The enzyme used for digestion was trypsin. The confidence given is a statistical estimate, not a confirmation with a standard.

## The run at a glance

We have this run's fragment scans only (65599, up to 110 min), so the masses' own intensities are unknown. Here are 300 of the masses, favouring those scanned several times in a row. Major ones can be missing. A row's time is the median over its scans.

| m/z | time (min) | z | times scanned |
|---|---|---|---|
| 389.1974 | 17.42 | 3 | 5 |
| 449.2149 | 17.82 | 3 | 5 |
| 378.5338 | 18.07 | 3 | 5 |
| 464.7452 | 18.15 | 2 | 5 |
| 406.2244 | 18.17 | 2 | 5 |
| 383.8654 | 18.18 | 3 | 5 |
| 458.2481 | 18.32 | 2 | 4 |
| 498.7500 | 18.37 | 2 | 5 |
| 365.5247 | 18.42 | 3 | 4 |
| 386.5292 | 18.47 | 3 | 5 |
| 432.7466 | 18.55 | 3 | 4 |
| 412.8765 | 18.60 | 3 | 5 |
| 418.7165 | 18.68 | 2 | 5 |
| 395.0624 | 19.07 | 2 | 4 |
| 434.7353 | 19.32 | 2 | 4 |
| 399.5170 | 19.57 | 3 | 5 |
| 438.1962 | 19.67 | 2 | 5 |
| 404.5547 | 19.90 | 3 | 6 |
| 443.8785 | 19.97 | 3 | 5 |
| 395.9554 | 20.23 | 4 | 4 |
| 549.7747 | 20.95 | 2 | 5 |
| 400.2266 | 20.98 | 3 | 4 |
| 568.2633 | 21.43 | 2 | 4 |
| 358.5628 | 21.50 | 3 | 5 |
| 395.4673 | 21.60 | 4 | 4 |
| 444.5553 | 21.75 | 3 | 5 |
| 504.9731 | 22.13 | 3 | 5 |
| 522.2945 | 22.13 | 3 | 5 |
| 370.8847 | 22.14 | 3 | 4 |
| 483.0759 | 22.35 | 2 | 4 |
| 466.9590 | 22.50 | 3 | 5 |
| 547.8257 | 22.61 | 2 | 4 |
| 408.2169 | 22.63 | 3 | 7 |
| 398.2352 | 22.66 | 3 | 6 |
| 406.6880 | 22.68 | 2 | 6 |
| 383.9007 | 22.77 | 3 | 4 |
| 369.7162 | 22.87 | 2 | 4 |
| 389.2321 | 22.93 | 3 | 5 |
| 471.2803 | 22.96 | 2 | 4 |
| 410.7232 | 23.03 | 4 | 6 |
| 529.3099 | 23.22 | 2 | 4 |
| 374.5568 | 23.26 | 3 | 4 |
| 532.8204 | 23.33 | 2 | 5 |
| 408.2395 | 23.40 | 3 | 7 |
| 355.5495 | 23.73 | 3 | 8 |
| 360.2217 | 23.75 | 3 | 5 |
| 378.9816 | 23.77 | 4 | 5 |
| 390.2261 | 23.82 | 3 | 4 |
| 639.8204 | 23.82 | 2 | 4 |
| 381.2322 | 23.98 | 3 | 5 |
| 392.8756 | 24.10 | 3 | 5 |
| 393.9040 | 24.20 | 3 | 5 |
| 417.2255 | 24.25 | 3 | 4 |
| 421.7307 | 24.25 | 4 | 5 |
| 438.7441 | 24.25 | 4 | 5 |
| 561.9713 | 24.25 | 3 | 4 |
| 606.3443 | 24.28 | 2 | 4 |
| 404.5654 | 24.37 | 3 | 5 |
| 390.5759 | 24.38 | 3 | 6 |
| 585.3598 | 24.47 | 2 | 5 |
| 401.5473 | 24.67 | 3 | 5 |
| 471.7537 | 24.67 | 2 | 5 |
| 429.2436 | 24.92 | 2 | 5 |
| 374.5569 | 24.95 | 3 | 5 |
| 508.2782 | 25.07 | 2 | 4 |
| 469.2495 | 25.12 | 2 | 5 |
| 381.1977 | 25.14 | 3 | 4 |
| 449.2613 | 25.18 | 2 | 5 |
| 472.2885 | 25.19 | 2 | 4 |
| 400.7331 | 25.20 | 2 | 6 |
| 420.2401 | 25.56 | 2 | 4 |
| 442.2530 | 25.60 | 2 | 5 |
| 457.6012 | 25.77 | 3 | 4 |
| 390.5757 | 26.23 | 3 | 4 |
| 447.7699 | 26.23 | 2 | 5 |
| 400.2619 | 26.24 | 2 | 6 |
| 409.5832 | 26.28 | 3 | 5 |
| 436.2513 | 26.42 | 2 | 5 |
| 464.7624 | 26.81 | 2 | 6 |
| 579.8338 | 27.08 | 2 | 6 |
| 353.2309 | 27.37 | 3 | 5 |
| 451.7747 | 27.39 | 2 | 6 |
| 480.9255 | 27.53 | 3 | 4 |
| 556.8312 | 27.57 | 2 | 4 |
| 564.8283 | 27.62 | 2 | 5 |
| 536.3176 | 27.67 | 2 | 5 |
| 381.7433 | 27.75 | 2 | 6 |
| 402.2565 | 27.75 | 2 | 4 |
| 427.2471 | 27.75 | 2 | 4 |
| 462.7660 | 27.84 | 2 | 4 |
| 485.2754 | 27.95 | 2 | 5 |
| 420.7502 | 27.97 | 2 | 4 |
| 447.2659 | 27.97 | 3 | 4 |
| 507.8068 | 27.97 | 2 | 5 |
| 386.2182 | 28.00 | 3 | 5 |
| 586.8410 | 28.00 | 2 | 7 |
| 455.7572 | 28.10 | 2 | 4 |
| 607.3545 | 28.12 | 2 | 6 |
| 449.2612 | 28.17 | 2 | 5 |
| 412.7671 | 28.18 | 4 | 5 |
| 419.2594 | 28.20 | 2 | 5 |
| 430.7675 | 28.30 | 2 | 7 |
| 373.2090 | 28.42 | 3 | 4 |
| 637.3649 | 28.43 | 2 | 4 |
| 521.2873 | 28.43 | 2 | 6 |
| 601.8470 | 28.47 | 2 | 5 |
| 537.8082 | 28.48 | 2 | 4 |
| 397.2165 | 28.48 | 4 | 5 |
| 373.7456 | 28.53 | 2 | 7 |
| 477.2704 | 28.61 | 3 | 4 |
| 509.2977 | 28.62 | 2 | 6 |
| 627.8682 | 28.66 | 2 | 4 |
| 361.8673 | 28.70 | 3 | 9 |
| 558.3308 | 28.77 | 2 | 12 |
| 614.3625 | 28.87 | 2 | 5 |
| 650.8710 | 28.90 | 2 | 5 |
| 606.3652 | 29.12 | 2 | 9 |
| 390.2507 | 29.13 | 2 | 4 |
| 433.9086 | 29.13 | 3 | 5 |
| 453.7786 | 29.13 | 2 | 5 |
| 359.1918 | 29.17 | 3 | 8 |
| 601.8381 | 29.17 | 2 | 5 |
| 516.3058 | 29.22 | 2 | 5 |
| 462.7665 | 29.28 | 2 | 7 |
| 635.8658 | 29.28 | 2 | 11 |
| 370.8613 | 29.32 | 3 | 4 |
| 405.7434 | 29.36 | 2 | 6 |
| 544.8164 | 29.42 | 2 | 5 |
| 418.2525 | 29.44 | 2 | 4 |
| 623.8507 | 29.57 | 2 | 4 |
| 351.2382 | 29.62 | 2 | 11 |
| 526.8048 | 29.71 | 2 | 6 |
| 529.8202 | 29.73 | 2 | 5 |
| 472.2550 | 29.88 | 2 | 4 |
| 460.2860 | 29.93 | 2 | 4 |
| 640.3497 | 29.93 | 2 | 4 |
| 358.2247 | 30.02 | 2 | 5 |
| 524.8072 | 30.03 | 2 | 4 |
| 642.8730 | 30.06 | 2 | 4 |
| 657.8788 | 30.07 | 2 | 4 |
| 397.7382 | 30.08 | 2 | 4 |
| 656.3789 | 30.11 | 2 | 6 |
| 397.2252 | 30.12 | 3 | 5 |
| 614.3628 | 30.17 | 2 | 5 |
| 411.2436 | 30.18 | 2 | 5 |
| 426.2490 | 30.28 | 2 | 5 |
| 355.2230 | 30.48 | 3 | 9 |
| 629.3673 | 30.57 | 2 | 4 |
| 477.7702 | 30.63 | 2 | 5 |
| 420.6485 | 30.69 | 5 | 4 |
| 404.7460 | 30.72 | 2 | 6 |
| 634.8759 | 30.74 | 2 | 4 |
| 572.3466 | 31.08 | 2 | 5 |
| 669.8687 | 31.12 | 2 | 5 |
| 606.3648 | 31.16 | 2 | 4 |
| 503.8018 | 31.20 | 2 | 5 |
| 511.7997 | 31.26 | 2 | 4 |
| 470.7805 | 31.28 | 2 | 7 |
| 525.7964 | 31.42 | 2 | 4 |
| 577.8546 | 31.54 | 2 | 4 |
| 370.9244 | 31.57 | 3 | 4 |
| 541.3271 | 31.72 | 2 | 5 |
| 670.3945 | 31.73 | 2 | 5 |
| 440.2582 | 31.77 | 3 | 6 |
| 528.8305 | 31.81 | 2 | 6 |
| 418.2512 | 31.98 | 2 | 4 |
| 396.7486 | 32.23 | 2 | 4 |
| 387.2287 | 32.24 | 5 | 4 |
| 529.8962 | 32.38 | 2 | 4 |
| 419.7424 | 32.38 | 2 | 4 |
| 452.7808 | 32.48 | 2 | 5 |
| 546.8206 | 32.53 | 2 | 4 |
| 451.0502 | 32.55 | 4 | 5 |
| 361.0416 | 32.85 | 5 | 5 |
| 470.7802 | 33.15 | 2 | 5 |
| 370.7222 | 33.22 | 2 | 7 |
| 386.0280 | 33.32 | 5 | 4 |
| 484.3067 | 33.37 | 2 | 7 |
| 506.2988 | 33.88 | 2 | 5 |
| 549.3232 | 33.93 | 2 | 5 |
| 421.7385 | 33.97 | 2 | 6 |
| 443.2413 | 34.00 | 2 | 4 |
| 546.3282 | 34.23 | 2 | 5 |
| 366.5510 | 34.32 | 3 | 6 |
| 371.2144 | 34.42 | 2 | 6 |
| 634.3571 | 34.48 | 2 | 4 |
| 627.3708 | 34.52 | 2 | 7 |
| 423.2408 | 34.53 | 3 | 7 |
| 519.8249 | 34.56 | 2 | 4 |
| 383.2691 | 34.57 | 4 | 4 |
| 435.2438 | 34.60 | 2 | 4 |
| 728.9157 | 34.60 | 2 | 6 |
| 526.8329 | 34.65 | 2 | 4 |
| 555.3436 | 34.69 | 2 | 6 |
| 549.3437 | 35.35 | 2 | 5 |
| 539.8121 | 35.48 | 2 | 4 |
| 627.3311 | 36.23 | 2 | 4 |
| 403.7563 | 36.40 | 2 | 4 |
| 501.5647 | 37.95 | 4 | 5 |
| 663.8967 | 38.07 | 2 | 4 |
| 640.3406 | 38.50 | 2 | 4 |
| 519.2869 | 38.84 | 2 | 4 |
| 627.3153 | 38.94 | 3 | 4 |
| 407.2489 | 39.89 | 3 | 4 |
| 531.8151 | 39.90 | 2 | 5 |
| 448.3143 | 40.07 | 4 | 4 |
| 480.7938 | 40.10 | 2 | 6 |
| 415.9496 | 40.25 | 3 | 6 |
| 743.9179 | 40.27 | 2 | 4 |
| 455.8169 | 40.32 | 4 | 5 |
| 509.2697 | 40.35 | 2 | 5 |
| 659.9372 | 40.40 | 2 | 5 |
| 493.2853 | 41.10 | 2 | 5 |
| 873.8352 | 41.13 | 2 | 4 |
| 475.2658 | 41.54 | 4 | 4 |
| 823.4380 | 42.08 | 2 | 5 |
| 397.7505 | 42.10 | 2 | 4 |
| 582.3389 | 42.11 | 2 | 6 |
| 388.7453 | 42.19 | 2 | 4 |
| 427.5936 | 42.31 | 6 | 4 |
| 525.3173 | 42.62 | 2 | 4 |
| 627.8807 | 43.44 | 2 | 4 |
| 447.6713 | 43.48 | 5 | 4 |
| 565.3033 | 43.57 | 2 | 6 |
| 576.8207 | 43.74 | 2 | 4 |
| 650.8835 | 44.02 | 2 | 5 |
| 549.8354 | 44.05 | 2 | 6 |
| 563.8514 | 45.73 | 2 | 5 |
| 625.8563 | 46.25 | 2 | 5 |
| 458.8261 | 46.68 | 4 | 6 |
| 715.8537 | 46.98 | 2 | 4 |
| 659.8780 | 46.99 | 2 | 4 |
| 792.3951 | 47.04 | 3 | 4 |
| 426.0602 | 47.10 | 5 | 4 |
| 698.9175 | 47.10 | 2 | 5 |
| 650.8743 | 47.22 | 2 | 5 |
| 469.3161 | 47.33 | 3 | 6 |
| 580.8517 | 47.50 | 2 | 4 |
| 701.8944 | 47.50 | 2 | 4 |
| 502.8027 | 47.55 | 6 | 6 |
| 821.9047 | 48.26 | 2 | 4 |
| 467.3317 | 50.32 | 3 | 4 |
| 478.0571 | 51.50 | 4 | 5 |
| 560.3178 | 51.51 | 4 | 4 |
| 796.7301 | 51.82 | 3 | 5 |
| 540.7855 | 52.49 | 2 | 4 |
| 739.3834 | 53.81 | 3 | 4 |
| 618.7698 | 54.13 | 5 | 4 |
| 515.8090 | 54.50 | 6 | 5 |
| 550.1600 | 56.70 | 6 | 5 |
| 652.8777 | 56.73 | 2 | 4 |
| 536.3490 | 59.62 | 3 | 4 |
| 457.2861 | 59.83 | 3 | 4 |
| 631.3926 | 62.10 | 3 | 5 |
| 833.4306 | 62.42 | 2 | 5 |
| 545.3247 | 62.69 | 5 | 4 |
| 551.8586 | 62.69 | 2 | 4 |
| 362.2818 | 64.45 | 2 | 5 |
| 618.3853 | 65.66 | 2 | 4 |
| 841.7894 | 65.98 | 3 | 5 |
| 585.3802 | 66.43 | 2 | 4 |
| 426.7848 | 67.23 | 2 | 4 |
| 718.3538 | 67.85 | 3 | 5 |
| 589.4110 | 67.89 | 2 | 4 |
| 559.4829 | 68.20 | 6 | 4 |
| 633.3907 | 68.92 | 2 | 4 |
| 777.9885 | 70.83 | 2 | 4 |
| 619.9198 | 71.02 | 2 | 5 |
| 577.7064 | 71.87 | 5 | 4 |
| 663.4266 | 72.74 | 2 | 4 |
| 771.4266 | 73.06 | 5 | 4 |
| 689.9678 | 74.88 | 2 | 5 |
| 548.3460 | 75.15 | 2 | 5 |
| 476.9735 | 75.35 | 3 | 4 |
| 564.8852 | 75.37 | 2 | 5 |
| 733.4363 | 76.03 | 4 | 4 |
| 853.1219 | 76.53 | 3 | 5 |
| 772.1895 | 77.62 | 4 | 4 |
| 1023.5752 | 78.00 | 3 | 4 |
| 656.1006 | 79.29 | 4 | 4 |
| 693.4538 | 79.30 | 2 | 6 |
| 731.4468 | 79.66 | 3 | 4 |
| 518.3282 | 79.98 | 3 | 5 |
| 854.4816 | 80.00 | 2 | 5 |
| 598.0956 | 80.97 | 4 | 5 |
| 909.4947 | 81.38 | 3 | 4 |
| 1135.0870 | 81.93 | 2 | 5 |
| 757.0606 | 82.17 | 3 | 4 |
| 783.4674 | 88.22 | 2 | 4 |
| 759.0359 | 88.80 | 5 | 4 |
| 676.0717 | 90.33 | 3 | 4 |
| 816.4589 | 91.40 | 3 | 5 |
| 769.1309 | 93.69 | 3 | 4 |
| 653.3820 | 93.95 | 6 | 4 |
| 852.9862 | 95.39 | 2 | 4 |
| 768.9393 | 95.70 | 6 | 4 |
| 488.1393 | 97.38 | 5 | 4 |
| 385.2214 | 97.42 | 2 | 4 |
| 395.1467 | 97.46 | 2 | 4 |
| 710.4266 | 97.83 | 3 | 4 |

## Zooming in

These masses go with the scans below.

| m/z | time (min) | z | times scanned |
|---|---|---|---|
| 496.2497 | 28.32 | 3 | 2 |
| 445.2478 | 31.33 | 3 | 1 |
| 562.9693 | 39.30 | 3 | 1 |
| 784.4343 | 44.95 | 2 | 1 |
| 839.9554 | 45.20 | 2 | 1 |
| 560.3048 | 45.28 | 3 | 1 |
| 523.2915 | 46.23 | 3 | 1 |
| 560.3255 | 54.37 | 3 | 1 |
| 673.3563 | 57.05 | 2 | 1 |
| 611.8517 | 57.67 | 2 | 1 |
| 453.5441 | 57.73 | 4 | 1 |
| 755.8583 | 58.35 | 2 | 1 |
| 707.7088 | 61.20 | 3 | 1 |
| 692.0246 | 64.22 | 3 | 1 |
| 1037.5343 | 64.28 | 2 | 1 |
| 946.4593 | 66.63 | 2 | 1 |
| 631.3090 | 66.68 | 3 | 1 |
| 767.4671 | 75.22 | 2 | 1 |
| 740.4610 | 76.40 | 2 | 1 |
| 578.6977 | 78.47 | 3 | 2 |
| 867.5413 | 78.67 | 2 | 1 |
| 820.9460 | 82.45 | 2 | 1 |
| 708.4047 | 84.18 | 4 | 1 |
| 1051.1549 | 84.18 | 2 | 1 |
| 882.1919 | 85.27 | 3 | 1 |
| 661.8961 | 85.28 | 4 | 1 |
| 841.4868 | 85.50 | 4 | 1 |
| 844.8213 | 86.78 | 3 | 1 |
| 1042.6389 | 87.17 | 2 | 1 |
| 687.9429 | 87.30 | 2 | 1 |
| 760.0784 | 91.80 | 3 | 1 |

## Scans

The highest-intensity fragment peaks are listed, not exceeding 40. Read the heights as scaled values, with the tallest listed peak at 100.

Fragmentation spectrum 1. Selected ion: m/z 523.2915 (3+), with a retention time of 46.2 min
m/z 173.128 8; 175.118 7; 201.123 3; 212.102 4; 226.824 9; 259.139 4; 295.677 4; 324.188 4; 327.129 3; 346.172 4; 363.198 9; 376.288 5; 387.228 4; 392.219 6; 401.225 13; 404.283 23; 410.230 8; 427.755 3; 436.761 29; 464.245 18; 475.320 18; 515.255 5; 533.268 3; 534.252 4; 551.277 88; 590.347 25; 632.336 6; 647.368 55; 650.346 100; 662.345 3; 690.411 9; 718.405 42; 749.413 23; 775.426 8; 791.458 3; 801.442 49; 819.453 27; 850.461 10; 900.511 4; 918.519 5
What it could be:
1. (tmtpro)-VADGATVVSTSTR [0.99]
Peak assignments: int TV-CO at 173.128, y_1+ at 175.118, int TV at 201.123, y_2-NH3+ at 259.139, y_3-NH3+ at 346.172, y_3+ at 363.198, a_1+ at 376.288, b_1+ at 404.283, y_4+ at 464.245, b_2+ at 475.320, y_5-H2O+ at 533.268, y_5-NH3+ at 534.252, y_5+ at 551.277, b_3+ at 590.347, y_6-H2O+ at 632.336, b_4+ at 647.368, y_6+ at 650.346, a_5+ at 690.411, b_5+ at 718.405, y_7+ at 749.413, a_6+ at 791.458, b_6-H2O+ at 801.442, b_6+ at 819.453, y_8+ at 850.461, b_7-H2O+ at 900.511, b_7+ at 918.519

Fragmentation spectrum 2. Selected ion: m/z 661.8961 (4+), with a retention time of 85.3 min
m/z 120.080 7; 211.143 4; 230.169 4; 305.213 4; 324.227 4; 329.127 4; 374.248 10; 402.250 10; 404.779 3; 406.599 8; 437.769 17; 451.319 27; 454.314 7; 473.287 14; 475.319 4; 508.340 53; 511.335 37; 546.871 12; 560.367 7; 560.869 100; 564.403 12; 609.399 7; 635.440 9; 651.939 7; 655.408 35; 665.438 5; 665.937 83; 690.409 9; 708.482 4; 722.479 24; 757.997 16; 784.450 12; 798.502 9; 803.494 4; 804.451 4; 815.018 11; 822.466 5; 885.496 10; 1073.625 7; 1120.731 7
What it could be:
1. (tmtpro)-K(tmtpro)AVNVPLLANMTEFGK(tmtpro) [0.99]
Peak assignments: immonium F at 120.080, int PL at 211.143, tag ion at 305.213, int PLL at 324.227, b_2++ at 404.779, y_1+ at 451.319, b_3++ at 454.314, y_2+ at 508.340, b_4++ at 511.335, b_5++ at 560.869, b_6++ at 609.399, y_3+ at 655.408, b_7++ at 665.937, b_8++ at 722.479, b_9++ at 757.997, y_4+ at 784.450, b_10++ at 815.018, y_5+ at 885.496, b_5+ at 1120.731
Probably mixed in: (tmtpro)-QSGILAAAGIYALK(tmtpro)/3 at m/z 662.08, with y_2+ at 564.403, y_3+ at 635.440, b_4+ at 690.409, y_4+ at 798.502, b_5+ at 803.494, b_9+ at 1073.625

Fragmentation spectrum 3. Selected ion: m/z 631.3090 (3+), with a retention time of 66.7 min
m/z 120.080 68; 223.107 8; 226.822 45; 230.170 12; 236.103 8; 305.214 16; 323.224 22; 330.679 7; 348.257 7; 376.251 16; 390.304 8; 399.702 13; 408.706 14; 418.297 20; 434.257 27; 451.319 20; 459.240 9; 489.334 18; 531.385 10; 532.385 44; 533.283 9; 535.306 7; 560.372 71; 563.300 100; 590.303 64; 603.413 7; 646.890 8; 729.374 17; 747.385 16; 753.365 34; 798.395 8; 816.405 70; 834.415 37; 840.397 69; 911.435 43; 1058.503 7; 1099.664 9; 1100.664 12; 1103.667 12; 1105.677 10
What it could be:
1. (tmtpro)-EEPSSFASYGTWAR [0.99]
Peak assignments: immonium F at 120.080, tag ion at 305.214, b_1+ at 434.257, y_4+ at 533.283, a_2+ at 535.306, b_2+ at 563.300, y_5+ at 590.303, b_4-H2O+ at 729.374, b_4+ at 747.385, y_6+ at 753.365, b_5-H2O+ at 816.405, b_5+ at 834.415, y_7+ at 840.397, y_8+ at 911.435, y_9+ at 1058.503

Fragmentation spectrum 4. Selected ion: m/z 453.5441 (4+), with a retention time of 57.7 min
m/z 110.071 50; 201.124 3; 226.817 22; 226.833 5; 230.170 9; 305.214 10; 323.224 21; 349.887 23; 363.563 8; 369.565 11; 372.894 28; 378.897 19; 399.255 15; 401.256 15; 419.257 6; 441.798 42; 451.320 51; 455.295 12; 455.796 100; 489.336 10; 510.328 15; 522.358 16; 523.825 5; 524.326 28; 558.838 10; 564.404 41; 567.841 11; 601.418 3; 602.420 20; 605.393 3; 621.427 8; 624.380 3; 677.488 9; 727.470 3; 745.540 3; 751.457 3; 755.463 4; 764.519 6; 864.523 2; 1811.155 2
What it could be:
1. (tmtpro)-K(tmtpro)FYSLLK(tmtpro) [0.70]
Peak assignments: tag ion at 305.214, y_1+ at 451.320, y_5-H2O++ at 455.295, b_3++ at 524.326, b_4-H2O++ at 558.838, y_2+ at 564.404, b_4++ at 567.841, b_5++ at 624.380, y_3+ at 677.488, y_4+ at 764.519, p+ at 1811.155

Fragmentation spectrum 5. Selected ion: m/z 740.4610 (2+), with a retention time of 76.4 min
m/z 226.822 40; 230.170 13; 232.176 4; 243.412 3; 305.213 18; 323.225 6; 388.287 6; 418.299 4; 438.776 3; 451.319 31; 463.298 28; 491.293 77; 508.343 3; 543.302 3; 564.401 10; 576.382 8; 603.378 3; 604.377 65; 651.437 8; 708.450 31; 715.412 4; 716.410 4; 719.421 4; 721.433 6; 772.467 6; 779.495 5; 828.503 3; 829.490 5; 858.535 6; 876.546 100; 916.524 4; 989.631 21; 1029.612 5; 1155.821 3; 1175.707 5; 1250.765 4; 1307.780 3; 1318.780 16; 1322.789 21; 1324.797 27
What it could be:
1. (tmtpro)-WLPAGSLK(tmtpro) [0.99]
Peak assignments: tag ion at 305.213, y_6++ at 438.776, y_1+ at 451.319, a_1+ at 463.298, b_1+ at 491.293, y_2+ at 564.401, a_2+ at 576.382, b_2+ at 604.377, y_3+ at 651.437, y_4+ at 708.450, b_4+ at 772.467, y_5+ at 779.495, b_5+ at 829.490, y_6-H2O+ at 858.535, y_6+ at 876.546, b_6+ at 916.524, y_7+ at 989.631, b_7+ at 1029.612

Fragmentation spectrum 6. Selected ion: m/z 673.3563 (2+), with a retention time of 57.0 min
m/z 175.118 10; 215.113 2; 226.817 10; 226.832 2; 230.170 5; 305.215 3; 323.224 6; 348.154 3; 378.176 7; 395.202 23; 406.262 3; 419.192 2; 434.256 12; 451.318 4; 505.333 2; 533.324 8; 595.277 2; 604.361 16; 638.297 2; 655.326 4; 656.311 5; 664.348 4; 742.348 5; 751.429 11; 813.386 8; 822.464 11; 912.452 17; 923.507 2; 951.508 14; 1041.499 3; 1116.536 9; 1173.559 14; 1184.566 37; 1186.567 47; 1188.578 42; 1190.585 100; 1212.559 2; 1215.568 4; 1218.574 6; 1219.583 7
What it could be:
1. (tmtpro)-EVAFAEYGR [0.99]
Peak assignments: y_1+ at 175.118, y_2-NH3+ at 215.113, tag ion at 305.215, int FAE at 348.154, y_3-NH3+ at 378.176, y_3+ at 395.202, a_1+ at 406.262, int AFAE at 419.192, b_1+ at 434.256, a_2+ at 505.333, b_2+ at 533.324, y_5+ at 595.277, b_3+ at 604.361, p-H2O++ at 664.348, y_6+ at 742.348, b_4+ at 751.429, y_7+ at 813.386, b_5+ at 822.464, y_8+ at 912.452, a_6+ at 923.507, b_6+ at 951.508

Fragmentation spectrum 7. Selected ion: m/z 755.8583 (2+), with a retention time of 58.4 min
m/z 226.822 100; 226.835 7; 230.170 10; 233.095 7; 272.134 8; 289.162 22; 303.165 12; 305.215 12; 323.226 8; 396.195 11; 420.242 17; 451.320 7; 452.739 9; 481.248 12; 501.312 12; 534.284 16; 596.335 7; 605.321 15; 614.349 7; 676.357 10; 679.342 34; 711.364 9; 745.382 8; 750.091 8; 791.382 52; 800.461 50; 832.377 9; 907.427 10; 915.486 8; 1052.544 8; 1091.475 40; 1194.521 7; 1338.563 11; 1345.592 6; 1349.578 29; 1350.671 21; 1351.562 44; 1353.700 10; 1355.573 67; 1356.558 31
What it could be:
1. (tmtpro)-DMQPMWENR [0.45]
Peak assignments: y_2-NH3+ at 272.134, y_2+ at 289.162, tag ion at 305.215, b_1+ at 420.242, b_3+ at 679.342, y_6+ at 832.377, b_5+ at 907.427, y_8+ at 1091.475

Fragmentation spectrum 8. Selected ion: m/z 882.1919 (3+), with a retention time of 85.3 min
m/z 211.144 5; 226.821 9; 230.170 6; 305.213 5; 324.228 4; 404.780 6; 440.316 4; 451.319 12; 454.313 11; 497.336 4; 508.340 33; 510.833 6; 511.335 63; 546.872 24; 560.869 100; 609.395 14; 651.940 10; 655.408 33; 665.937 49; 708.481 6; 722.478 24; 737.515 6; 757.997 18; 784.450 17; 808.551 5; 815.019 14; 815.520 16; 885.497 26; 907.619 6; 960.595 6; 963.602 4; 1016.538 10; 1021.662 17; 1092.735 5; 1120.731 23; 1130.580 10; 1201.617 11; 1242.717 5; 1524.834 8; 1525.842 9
Same neutral mass as scan 2, at another charge and at about the same time. Shared peaks include that scan's b_8++, b_9++, b_10++, y_1+, y_2+, y_3+, y_4+ and y_5+.
What it could be:
1. (tmtpro)-K(tmtpro)AVNVPLLANMTEFGK(tmtpro) [0.99]
Peak assignments: int PL at 211.144, tag ion at 305.213, int PLL at 324.228, b_2++ at 404.780, y_1+ at 451.319, b_3++ at 454.313, y_2+ at 508.340, b_4++ at 511.335, b_5++ at 560.869, b_6++ at 609.395, y_3+ at 655.408, b_7++ at 665.937, b_8++ at 722.478, b_1+ at 737.515, b_9++ at 757.997, y_4+ at 784.450, b_2+ at 808.551, b_10++ at 815.019, b_10++ isotope at 815.520, y_5+ at 885.497, b_3+ at 907.619, y_6+ at 1016.538, b_4+ at 1021.662, a_5+ at 1092.735, b_5+ at 1120.731, y_7+ at 1130.580, y_8+ at 1201.617, y_11+ at 1524.834, y_11+ isotope at 1525.842

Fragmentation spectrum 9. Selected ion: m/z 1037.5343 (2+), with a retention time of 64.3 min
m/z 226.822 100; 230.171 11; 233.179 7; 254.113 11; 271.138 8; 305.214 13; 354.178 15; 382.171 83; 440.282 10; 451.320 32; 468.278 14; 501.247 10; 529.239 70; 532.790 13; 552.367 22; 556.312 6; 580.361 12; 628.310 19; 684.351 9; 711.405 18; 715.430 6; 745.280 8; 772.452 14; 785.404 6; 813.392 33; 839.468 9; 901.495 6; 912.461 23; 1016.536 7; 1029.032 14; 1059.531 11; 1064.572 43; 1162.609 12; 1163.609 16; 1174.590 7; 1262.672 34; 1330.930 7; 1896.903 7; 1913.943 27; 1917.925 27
What it could be:
1. (tmtpro)-YSEEVFNEGYTK(tmtpro) [0.99]
Peak assignments: tag ion at 305.214, a_1+ at 440.282, y_1+ at 451.320, b_1+ at 468.278, y_2+ at 552.367, b_3+ at 684.351, y_3+ at 715.430, y_4+ at 772.452, a_4+ at 785.404, b_4+ at 813.392, y_5+ at 901.495, b_5+ at 912.461, b_6+ at 1059.531, y_7+ at 1162.609, y_7+ isotope at 1163.609

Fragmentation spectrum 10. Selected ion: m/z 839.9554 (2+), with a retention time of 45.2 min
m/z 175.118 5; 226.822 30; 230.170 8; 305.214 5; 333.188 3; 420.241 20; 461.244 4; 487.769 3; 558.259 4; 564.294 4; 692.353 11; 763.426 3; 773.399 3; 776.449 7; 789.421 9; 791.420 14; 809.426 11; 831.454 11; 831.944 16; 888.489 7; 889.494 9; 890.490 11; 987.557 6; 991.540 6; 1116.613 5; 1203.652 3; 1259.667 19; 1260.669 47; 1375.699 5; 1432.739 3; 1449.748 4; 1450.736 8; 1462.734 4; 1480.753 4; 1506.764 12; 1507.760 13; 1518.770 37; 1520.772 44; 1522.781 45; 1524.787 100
What it could be:
1. (tmtpro)-DGSQVVTLNQGTR [0.99]
Peak assignments: y_1+ at 175.118, tag ion at 305.214, y_3+ at 333.188, b_1+ at 420.241, y_4+ at 461.244, y_5-NH3+ at 558.259, b_3+ at 564.294, b_4+ at 692.353, a_5+ at 763.426, y_7+ at 789.421, b_5+ at 791.420, y_8+ at 888.489, b_6+ at 890.490, y_9+ at 987.557, b_7+ at 991.540, y_12+ at 1259.667

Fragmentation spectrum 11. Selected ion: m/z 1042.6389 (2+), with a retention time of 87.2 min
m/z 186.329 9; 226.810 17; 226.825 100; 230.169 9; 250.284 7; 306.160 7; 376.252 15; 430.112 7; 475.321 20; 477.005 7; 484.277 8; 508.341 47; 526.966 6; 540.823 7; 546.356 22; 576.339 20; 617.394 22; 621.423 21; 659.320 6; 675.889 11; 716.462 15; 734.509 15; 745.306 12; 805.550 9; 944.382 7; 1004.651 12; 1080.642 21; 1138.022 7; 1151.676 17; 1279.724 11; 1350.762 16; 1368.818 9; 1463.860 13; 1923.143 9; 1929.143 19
What it could be:
1. (tmtpro)-AVAAVN(-nh3)GPIAQALIGK(tmtpro) [0.35]
2. (tmtpro)-AVAAVN(-nh3)GPIAQAILGK(tmtpro) [0.35]
Leucine and isoleucine cannot be told apart here.
Peak assignments (first sequence): b_1+ at 376.252, b_2+ at 475.321, y_2+ at 508.341, b_3+ at 546.356, b_4+ at 617.394, y_3+ at 621.423, b_5+ at 716.462, y_4+ at 734.509, y_5+ at 805.550, y_7+ at 1004.651, b_9+ at 1080.642, b_10+ at 1151.676, b_11+ at 1279.724, b_12+ at 1350.762, y_11+ at 1368.818, b_13+ at 1463.860

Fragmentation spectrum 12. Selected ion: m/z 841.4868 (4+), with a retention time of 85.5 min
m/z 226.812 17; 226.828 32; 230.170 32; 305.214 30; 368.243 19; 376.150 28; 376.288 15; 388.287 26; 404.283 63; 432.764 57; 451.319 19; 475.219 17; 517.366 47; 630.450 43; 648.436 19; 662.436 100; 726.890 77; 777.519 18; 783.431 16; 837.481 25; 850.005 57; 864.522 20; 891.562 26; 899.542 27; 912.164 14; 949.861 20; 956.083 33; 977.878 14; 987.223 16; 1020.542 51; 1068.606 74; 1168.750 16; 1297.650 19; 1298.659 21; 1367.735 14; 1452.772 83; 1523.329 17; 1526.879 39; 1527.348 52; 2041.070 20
What it could be:
1. (tmtpro)-VILFNK(tmtpro)PYDVLPQFTDEAGRK(tmtpro) [0.99]
Peak assignments: tag ion at 305.214, y_4++ at 368.243, int PYD at 376.150, a_1+ at 376.288, b_1+ at 404.283, y_5++ at 432.764, y_1+ at 451.319, int PYDV at 475.219, b_2+ at 517.366, b_3+ at 630.450, b_6++ at 662.436, y_10++ at 726.890, b_4+ at 777.519, y_11++ at 783.431, b_9++ at 850.005, y_5+ at 864.522, b_5+ at 891.562, b_10++ at 899.542, b_11++ at 956.083, y_20+++ at 987.223, y_15++ at 1020.542, y_10+ at 1452.772

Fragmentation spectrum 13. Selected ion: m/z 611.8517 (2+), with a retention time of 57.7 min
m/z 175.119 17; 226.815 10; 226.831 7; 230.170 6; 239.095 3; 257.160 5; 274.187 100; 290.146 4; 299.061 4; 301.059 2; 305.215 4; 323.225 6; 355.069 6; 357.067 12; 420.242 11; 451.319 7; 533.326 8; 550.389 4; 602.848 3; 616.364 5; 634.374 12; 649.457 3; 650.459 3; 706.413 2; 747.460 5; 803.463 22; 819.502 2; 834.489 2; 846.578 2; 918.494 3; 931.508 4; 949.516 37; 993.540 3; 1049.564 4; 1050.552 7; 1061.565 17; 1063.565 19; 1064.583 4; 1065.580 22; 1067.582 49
What it could be:
1. (tmtpro)-DLTLSDVR [0.99]
Peak assignments: y_1+ at 175.119, y_2-NH3+ at 257.160, y_2+ at 274.187, tag ion at 305.215, b_1+ at 420.242, b_2+ at 533.326, p-H2O++ at 602.848, b_3-H2O+ at 616.364, b_3+ at 634.374, b_4+ at 747.460, y_7+ at 803.463, b_5+ at 834.489, b_6-H2O+ at 931.508, b_6+ at 949.516

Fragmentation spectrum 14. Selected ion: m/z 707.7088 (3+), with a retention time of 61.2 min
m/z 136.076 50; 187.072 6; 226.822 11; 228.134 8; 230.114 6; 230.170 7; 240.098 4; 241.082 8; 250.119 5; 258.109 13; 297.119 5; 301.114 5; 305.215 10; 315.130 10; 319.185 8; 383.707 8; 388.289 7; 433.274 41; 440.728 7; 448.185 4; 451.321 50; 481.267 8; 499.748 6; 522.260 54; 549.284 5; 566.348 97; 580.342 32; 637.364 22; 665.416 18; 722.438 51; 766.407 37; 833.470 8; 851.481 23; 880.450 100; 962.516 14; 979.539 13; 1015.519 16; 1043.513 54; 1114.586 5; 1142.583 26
What it could be:
1. (tmtpro)-QFGENYVQEGVDK(tmtpro) [0.99]
Peak assignments: immonium Y at 136.076, int GE at 187.072, int VQ at 228.134, int QE-CO at 230.114, int QE-H2O at 240.098, int QE at 258.109, int QEG-H2O at 297.119, int GEN at 301.114, tag ion at 305.215, int QEG at 315.130, b_1+ at 433.274, int FGEN at 448.185, y_1+ at 451.321, y_6-H2O++ at 481.267, y_2+ at 566.348, b_2+ at 580.342, b_3+ at 637.364, y_3+ at 665.416, y_4+ at 722.438, b_4+ at 766.407, y_5-H2O+ at 833.470, y_5+ at 851.481, b_5+ at 880.450, y_6-NH3+ at 962.516, y_6+ at 979.539, a_6+ at 1015.519, b_6+ at 1043.513, a_7+ at 1114.586, b_7+ at 1142.583

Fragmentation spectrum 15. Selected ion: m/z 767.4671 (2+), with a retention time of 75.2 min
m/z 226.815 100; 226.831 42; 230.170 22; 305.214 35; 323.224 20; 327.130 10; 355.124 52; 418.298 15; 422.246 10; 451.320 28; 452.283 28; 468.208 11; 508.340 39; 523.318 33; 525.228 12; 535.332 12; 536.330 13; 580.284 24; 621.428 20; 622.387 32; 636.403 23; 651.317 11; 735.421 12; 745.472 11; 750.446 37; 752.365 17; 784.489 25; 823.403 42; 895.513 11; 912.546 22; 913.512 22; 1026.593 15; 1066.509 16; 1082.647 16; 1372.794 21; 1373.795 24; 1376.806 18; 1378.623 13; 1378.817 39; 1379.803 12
What it could be:
1. (tmtpro)-FAVQYLGK(tmtpro) [0.99]
Peak assignments: tag ion at 305.214, y_1+ at 451.320, b_1+ at 452.283, y_2+ at 508.340, b_2+ at 523.318, y_3+ at 621.428, b_3+ at 622.387, b_4+ at 750.446, y_4+ at 784.489, y_5+ at 912.546, b_5+ at 913.512, b_6+ at 1026.593, y_7+ at 1082.647

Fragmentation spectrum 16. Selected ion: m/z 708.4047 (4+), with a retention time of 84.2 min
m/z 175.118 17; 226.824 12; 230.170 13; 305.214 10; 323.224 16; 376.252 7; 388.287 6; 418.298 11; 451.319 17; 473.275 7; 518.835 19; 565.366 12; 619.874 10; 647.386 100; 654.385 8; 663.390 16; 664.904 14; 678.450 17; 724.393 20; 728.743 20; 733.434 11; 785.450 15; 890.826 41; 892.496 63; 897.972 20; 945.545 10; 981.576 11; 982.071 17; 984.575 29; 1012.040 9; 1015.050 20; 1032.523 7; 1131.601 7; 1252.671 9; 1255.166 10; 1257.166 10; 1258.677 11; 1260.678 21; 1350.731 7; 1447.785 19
What it could be:
1. (tmtpro)-AK(tmtpro)IDMASPFIVMRDPVLYR [0.90]
Peak assignments: y_1+ at 175.118, tag ion at 305.214, b_1+ at 376.252, int PVLY at 473.275, b_4++ at 518.835, b_6++ at 619.874, y_5+ at 647.386, b_7-H2O++ at 654.385, b_7++ at 663.390, b_14+++ at 728.743, b_9++ at 785.450, y_15++ at 897.972, y_8-NH3+ at 1032.523, y_9-NH3+ at 1131.601

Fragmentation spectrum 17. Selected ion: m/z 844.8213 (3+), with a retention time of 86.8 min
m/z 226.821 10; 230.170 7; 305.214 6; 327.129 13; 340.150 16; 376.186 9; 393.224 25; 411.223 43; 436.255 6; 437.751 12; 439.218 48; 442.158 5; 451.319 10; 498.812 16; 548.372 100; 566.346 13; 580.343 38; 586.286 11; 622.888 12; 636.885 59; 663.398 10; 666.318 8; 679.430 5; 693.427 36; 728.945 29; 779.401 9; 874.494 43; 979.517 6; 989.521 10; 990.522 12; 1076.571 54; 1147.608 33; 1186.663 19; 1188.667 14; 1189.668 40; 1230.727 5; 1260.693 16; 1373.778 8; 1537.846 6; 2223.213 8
What it could be:
1. (tmtpro)-MK(tmtpro)QYLIAPSILSADFAR [0.99]
Peak assignments: tag ion at 305.214, y_3+ at 393.224, b_1+ at 436.255, b_3++ at 498.812, b_4++ at 580.343, b_5++ at 636.885, y_6+ at 666.318, b_6++ at 693.427, b_7++ at 728.945, y_7+ at 779.401, y_9+ at 979.517, y_10+ at 1076.571, y_11+ at 1147.608, y_12+ at 1260.693, y_13+ at 1373.778

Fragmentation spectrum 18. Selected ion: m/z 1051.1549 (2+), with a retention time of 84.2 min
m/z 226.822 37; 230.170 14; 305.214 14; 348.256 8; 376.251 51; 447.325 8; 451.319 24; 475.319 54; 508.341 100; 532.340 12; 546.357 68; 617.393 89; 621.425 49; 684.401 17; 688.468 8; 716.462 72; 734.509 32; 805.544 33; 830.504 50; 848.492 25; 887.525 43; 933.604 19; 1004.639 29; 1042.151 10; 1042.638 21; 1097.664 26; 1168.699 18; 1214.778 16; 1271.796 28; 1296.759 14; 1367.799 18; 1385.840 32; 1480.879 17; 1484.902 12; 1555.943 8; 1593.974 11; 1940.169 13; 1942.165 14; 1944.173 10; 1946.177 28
What it could be:
1. (tmtpro)-AVAAVNGPIAQALIGK(tmtpro) [0.50]
2. (tmtpro)-AVAAVNGPIAQAILGK(tmtpro) [0.50]
Leucine and isoleucine cannot be told apart here.
Peak assignments (first sequence): tag ion at 305.214, a_1+ at 348.256, b_1+ at 376.251, a_2+ at 447.325, y_1+ at 451.319, b_2+ at 475.319, y_2+ at 508.341, b_3+ at 546.357, b_4+ at 617.393, y_3+ at 621.425, a_5+ at 688.468, b_5+ at 716.462, y_4+ at 734.509, y_5+ at 805.544, b_6+ at 830.504, b_7+ at 887.525, y_6+ at 933.604, y_7+ at 1004.639, p-H2O++ at 1042.151, p-NH3++ at 1042.638, b_9+ at 1097.664, b_10+ at 1168.699, y_9+ at 1214.778, y_10+ at 1271.796, b_11+ at 1296.759, b_12+ at 1367.799, y_11+ at 1385.840, b_13+ at 1480.879, y_12+ at 1484.902, y_13+ at 1555.943, b_14+ at 1593.974

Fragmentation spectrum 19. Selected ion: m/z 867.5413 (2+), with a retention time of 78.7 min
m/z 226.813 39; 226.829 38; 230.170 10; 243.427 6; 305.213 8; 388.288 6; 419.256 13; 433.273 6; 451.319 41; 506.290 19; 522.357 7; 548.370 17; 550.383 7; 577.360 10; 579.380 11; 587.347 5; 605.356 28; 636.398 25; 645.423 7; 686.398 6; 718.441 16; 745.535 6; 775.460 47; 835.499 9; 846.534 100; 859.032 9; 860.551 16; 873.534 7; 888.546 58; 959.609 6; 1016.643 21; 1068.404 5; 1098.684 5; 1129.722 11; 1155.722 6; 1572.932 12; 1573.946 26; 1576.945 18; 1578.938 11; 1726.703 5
What it could be:
1. (tmtpro)-NSVLGLPLGGAK(tmtpro) [0.99]
Peak assignments: tag ion at 305.213, b_1+ at 419.256, y_1+ at 451.319, b_2+ at 506.290, y_2+ at 522.357, a_3+ at 577.360, y_3+ at 579.380, b_3-H2O+ at 587.347, b_3+ at 605.356, y_4+ at 636.398, b_4+ at 718.441, b_5+ at 775.460, y_6+ at 846.534, p-NH3++ at 859.032, a_6+ at 860.551, b_6+ at 888.546, y_7+ at 959.609, y_8+ at 1016.643, b_8+ at 1098.684, y_9+ at 1129.722

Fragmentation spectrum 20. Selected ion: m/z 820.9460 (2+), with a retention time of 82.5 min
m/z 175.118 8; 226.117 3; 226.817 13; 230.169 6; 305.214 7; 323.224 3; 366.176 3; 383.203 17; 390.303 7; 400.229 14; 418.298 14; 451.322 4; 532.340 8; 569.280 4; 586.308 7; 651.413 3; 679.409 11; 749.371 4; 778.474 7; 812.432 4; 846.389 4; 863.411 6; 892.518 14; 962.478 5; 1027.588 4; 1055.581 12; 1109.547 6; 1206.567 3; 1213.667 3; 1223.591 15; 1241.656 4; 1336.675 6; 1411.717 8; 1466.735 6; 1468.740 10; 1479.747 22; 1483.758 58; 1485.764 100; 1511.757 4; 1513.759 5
What it could be:
1. (tmtpro)-LNFVNYWPQR [0.99]
Peak assignments: y_1+ at 175.118, int PQ at 226.117, tag ion at 305.214, y_3-NH3+ at 383.203, a_1+ at 390.303, y_3+ at 400.229, b_1+ at 418.298, b_2+ at 532.340, y_4-NH3+ at 569.280, y_4+ at 586.308, a_3+ at 651.413, b_3+ at 679.409, y_5+ at 749.371, b_4+ at 778.474, p-NH3++ at 812.432, y_6-NH3+ at 846.389, y_6+ at 863.411, b_5+ at 892.518, y_7+ at 962.478, a_6+ at 1027.588, b_6+ at 1055.581, y_8+ at 1109.547, y_9-NH3+ at 1206.567, a_7+ at 1213.667, y_9+ at 1223.591, b_7+ at 1241.656

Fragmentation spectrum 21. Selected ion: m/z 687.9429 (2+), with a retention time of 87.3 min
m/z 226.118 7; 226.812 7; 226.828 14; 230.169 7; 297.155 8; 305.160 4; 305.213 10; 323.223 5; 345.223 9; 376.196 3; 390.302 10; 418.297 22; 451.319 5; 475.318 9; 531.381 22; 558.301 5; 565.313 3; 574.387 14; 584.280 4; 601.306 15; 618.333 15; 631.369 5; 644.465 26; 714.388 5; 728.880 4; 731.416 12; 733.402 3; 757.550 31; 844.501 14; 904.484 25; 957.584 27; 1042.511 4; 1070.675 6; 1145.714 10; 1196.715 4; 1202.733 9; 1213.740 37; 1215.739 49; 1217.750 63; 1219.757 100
What it could be:
1. (tmtpro)-LIILPQAFR [0.99]
Peak assignments: int PQA at 297.155, y_2-NH3+ at 305.160, tag ion at 305.213, y_3-NH3+ at 376.196, a_1+ at 390.302, b_1+ at 418.297, b_2+ at 531.381, y_5-NH3+ at 601.306, y_5+ at 618.333, b_3+ at 644.465, y_6-NH3+ at 714.388, y_6+ at 731.416, b_4+ at 757.550, y_7+ at 844.501, y_8+ at 957.584

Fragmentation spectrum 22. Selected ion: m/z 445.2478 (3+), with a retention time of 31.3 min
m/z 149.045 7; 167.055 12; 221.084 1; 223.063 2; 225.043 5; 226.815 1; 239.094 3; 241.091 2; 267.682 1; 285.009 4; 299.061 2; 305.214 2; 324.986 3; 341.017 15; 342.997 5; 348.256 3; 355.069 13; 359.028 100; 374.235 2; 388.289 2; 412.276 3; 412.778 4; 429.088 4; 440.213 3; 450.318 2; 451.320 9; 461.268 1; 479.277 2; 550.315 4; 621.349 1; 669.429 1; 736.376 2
What it could be:
1. (tmtpro)-SSAADM(ox)K(tmtpro) [0.90]
Peak assignments: tag ion at 305.214, y_1+ at 451.320, b_2-H2O+ at 461.268, b_2+ at 479.277, b_3+ at 550.315, b_4+ at 621.349, b_5+ at 736.376

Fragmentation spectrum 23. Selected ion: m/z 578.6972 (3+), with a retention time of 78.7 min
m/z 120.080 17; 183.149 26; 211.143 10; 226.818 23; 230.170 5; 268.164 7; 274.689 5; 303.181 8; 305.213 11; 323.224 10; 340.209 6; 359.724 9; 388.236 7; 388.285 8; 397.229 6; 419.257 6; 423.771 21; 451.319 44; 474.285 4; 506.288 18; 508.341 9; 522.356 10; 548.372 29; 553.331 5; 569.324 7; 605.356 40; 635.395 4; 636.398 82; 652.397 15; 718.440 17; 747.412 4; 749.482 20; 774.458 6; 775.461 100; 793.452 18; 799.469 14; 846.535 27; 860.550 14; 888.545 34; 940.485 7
Same neutral mass as scan 19, in a different charge state and at about the same time. Recurring here: scan 19's b_3+, b_4+, b_5+, b_6+, y_1+, y_2+, y_4+ and y_6+.
What it could be:
1. (tmtpro)-NSVLGLPLGGAK(tmtpro) [0.99]
Peak assignments: int LP-CO at 183.149, int LP at 211.143, int GLP at 268.164, tag ion at 305.213, b_1+ at 419.257, y_6++ at 423.771, y_1+ at 451.319, b_2+ at 506.288, y_2+ at 522.356, b_3+ at 605.356, y_4+ at 636.398, b_4+ at 718.440, y_5+ at 749.482, b_5+ at 775.461, y_6+ at 846.535, a_6+ at 860.550, b_6+ at 888.545

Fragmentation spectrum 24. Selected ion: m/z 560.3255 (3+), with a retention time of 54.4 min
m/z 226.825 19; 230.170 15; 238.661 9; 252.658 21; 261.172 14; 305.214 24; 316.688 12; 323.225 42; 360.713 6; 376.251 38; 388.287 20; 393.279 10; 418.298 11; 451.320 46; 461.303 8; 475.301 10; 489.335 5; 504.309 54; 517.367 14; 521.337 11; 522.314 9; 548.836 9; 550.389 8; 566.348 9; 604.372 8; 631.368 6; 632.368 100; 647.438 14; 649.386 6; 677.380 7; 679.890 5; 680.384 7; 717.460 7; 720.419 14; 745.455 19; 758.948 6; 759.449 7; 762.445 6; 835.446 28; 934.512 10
What it could be:
1. (tmtpro)-AQQIVDAT(-h2o)DK(tmtpro) [0.85]
Peak assignments: tag ion at 305.214, y_4++ at 360.713, b_1+ at 376.251, y_1+ at 451.320, b_2+ at 504.309, y_2+ at 566.348, a_3+ at 604.372, y_3-H2O+ at 631.368, b_3+ at 632.368, y_3+ at 649.386, a_4+ at 717.460, y_4+ at 720.419, b_4+ at 745.455, y_5+ at 835.446, y_6+ at 934.512

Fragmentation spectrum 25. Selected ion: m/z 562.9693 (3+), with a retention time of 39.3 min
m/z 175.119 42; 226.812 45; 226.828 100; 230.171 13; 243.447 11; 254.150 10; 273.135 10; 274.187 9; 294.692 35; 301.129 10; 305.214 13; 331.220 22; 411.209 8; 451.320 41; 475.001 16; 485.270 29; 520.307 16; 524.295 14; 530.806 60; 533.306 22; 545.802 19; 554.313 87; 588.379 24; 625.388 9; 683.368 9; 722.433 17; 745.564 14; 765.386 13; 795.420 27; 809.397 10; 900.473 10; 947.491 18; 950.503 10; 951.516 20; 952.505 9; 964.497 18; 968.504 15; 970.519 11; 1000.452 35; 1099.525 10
What it could be:
1. (tmtpro)-TNYDSDVHK(tmtpro) [0.70]
Peak assignments: y_2++ at 294.692, tag ion at 305.214, y_1+ at 451.320, b_2+ at 520.307, y_2+ at 588.379, b_3+ at 683.368, b_6+ at 1000.452, b_7+ at 1099.525

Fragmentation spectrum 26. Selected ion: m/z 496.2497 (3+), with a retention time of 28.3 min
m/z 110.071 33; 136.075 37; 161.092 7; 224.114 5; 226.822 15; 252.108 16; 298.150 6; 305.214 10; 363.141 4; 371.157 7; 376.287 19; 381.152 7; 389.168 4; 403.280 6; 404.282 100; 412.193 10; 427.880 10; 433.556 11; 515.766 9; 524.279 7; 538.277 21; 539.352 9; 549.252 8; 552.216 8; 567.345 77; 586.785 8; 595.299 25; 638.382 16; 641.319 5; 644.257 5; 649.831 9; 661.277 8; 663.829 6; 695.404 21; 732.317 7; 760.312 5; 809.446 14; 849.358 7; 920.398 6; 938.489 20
What it could be:
1. (tmtpro)-VYAGNEHNHAA [0.99]
Peak assignments: immonium H at 110.071, immonium Y at 136.075, y_2+ at 161.092, int HN-CO at 224.114, int HN at 252.108, y_3+ at 298.150, tag ion at 305.214, int NEH-H2O at 363.141, a_1+ at 376.287, int NEH at 381.152, int HNH at 389.168, b_1+ at 404.282, y_4+ at 412.193, b_7++ at 538.277, a_2+ at 539.352, y_5+ at 549.252, b_2+ at 567.345, b_8-NH3++ at 586.785, b_8++ at 595.299, b_3+ at 638.382, b_9++ at 663.829, b_4+ at 695.404, b_5+ at 809.446, y_8+ at 849.358, y_9+ at 920.398, b_6+ at 938.489

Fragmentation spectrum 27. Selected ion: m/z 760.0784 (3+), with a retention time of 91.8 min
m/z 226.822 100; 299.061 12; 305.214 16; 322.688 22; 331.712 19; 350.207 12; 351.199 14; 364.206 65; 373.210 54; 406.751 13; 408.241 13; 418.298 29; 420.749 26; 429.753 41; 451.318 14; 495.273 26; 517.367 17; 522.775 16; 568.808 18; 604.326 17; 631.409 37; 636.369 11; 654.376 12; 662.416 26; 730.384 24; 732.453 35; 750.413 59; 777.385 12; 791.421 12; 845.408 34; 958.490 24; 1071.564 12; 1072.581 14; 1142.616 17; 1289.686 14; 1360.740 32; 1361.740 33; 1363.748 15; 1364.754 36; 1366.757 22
What it could be:
1. (tmtpro)-TTHTLMFALIDALEQNR [0.99]
Peak assignments: tag ion at 305.214, b_3++ at 322.688, b_4-H2O++ at 364.206, b_4++ at 373.210, b_5-H2O++ at 420.749, b_5++ at 429.753, b_6++ at 495.273, b_7++ at 568.808, b_8++ at 604.326, y_6+ at 730.384, y_7+ at 845.408, y_8+ at 958.490, y_10+ at 1142.616, y_11+ at 1289.686

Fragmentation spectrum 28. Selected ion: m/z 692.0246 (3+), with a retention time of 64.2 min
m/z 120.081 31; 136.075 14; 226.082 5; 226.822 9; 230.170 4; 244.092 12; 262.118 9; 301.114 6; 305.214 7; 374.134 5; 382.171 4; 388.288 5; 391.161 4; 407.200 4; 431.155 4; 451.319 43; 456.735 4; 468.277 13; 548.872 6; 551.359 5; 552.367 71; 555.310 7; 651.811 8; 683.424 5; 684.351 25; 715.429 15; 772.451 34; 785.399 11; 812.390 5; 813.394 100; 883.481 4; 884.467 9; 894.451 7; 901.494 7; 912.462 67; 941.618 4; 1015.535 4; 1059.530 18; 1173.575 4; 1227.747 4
Same neutral mass as scan 9, at another charge and at about the same time. Recurring here: scan 9's b_4+, b_5+, b_6+, y_1+, y_2+, y_3+, y_4+ and y_5+.
What it could be:
1. (tmtpro)-YSEEVFNEGYTK(tmtpro) [0.99]
Peak assignments: immonium F at 120.081, immonium Y at 136.075, int NE-H2O at 226.082, int NE at 244.092, int FN at 262.118, int NEG at 301.114, tag ion at 305.214, int FNE at 391.161, y_1+ at 451.319, b_1+ at 468.277, y_2+ at 552.367, b_2+ at 555.310, b_3+ at 684.351, y_3+ at 715.429, y_4+ at 772.451, a_4+ at 785.399, b_4+ at 813.394, y_5-H2O+ at 883.481, y_5-NH3+ at 884.467, b_5-H2O+ at 894.451, y_5+ at 901.494, b_5+ at 912.462, y_6+ at 1015.535, b_6+ at 1059.530, b_7+ at 1173.575

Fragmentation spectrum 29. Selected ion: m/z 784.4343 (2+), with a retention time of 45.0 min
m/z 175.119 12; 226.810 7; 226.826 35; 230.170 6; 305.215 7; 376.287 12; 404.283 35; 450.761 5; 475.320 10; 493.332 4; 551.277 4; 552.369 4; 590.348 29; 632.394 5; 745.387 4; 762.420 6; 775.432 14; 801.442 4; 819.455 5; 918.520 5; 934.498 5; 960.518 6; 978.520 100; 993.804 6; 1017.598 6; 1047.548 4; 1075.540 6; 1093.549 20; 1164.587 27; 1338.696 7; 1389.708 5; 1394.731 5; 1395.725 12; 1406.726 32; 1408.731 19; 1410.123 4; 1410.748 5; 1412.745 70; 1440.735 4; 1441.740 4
The same neutral mass as scan 1, at another charge. The peaks in common include scan 1's b_1+, b_2+, b_3+, b_6+, b_7+, y_1+ and y_5+.
What it could be:
1. (tmtpro)-VADGATVVSTSTR [0.99]
Peak assignments: y_1+ at 175.119, tag ion at 305.215, a_1+ at 376.287, b_1+ at 404.283, b_2+ at 475.320, y_5+ at 551.277, b_3+ at 590.348, p-H2O++ at 775.432, b_6-H2O+ at 801.442, b_6+ at 819.455, b_7+ at 918.520, y_10-H2O+ at 960.518, y_10+ at 978.520, b_8+ at 1017.598, y_11-H2O+ at 1075.540, y_11+ at 1093.549, y_12+ at 1164.587

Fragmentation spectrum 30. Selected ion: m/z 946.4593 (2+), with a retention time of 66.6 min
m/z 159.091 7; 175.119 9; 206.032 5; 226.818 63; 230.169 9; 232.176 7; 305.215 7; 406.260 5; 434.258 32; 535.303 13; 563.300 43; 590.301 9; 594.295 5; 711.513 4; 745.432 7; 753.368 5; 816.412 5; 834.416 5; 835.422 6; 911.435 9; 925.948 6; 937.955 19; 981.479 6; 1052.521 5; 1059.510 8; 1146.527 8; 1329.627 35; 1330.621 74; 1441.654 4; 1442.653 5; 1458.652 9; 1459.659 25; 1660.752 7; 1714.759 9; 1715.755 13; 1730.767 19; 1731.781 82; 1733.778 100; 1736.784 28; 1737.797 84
The same neutral mass as scan 3, in a different charge state and at about the same time. Recurring here: scan 3's b_1+, b_2+, b_5+, y_5+, y_6+ and y_8+.
What it could be:
1. (tmtpro)-EEPSSFASYGTWAR [0.99]
Peak assignments: immonium W at 159.091, y_1+ at 175.119, tag ion at 305.215, a_1+ at 406.260, b_1+ at 434.258, a_2+ at 535.303, b_2+ at 563.300, y_5+ at 590.301, y_6+ at 753.368, b_5-H2O+ at 816.412, b_5+ at 834.416, y_8+ at 911.435, p-NH3++ at 937.955, b_6+ at 981.479, b_7+ at 1052.521, y_12+ at 1329.627, y_13+ at 1458.652

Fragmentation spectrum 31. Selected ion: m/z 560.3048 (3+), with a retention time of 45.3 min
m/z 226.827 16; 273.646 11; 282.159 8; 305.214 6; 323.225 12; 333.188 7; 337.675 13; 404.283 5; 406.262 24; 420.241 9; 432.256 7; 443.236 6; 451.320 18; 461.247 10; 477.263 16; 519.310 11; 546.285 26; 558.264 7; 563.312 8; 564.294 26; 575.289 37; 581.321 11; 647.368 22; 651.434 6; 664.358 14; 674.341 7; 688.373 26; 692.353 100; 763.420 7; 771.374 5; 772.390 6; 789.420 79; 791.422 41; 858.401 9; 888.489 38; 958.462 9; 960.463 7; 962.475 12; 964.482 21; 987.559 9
The same neutral mass as scan 10, at another charge and at about the same time. Recurring here: that scan's b_3+, b_4+, b_5+, y_3+, y_4+, y_7+, y_8+ and y_9+.
What it could be:
1. (tmtpro)-DGSQVVTLNQGTR [0.99]
Peak assignments: tag ion at 305.214, y_3+ at 333.188, b_1+ at 420.241, y_4-H2O+ at 443.236, y_4+ at 461.247, b_2+ at 477.263, b_3-H2O+ at 546.285, y_5-NH3+ at 558.264, b_3+ at 564.294, y_5+ at 575.289, a_4+ at 664.358, b_4-H2O+ at 674.341, y_6+ at 688.373, b_4+ at 692.353, y_7-NH3+ at 772.390, y_7+ at 789.420, b_5+ at 791.422, y_8+ at 888.489, y_9+ at 987.559

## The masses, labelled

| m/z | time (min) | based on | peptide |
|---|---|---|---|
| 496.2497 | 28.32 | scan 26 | (tmtpro)-VYAGNEHNHAA |
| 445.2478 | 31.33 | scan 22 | (tmtpro)-SSAADM(ox)K(tmtpro) |
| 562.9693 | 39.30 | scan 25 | (tmtpro)-TNYDSDVHK(tmtpro) (uncertain) |
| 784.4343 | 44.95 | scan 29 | (tmtpro)-VADGATVVSTSTR |
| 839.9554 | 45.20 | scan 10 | (tmtpro)-DGSQVVTLNQGTR |
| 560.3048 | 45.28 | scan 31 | (tmtpro)-DGSQVVTLNQGTR |
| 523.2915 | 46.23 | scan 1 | (tmtpro)-VADGATVVSTSTR |
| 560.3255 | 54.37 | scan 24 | (tmtpro)-AQQIVDAT(-h2o)DK(tmtpro) |
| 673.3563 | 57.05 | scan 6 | (tmtpro)-EVAFAEYGR |
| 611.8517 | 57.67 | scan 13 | (tmtpro)-DLTLSDVR |
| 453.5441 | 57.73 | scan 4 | (tmtpro)-K(tmtpro)FYSLLK(tmtpro) (uncertain) |
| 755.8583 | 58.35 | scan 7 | (tmtpro)-DMQPMWENR (only a guess) |
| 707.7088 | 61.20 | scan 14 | (tmtpro)-QFGENYVQEGVDK(tmtpro) |
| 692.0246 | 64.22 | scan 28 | (tmtpro)-YSEEVFNEGYTK(tmtpro) |
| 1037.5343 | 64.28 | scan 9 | (tmtpro)-YSEEVFNEGYTK(tmtpro) |
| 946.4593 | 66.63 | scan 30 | (tmtpro)-EEPSSFASYGTWAR |
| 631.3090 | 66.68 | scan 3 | (tmtpro)-EEPSSFASYGTWAR |
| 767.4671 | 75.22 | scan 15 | (tmtpro)-FAVQYLGK(tmtpro) |
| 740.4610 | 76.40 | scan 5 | (tmtpro)-WLPAGSLK(tmtpro) |
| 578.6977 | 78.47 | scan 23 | (tmtpro)-NSVLGLPLGGAK(tmtpro) |
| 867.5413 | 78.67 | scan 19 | (tmtpro)-NSVLGLPLGGAK(tmtpro) |
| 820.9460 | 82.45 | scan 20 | (tmtpro)-LNFVNYWPQR |
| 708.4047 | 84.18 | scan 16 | (tmtpro)-AK(tmtpro)IDMASPFIVMRDPVLYR |
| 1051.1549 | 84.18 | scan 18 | (tmtpro)-AVAAVNGPIAQALIGK(tmtpro) (I or L uncertain) |
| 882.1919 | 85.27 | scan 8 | (tmtpro)-K(tmtpro)AVNVPLLANMTEFGK(tmtpro) |
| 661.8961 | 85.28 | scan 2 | (tmtpro)-K(tmtpro)AVNVPLLANMTEFGK(tmtpro) |
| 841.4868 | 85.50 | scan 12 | (tmtpro)-VILFNK(tmtpro)PYDVLPQFTDEAGRK(tmtpro) |
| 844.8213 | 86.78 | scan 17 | (tmtpro)-MK(tmtpro)QYLIAPSILSADFAR |
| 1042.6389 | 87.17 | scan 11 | (tmtpro)-AVAAVN(-nh3)GPIAQALIGK(tmtpro) (only a guess) |
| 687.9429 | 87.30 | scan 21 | (tmtpro)-LIILPQAFR |
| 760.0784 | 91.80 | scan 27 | (tmtpro)-TTHTLMFALIDALEQNR |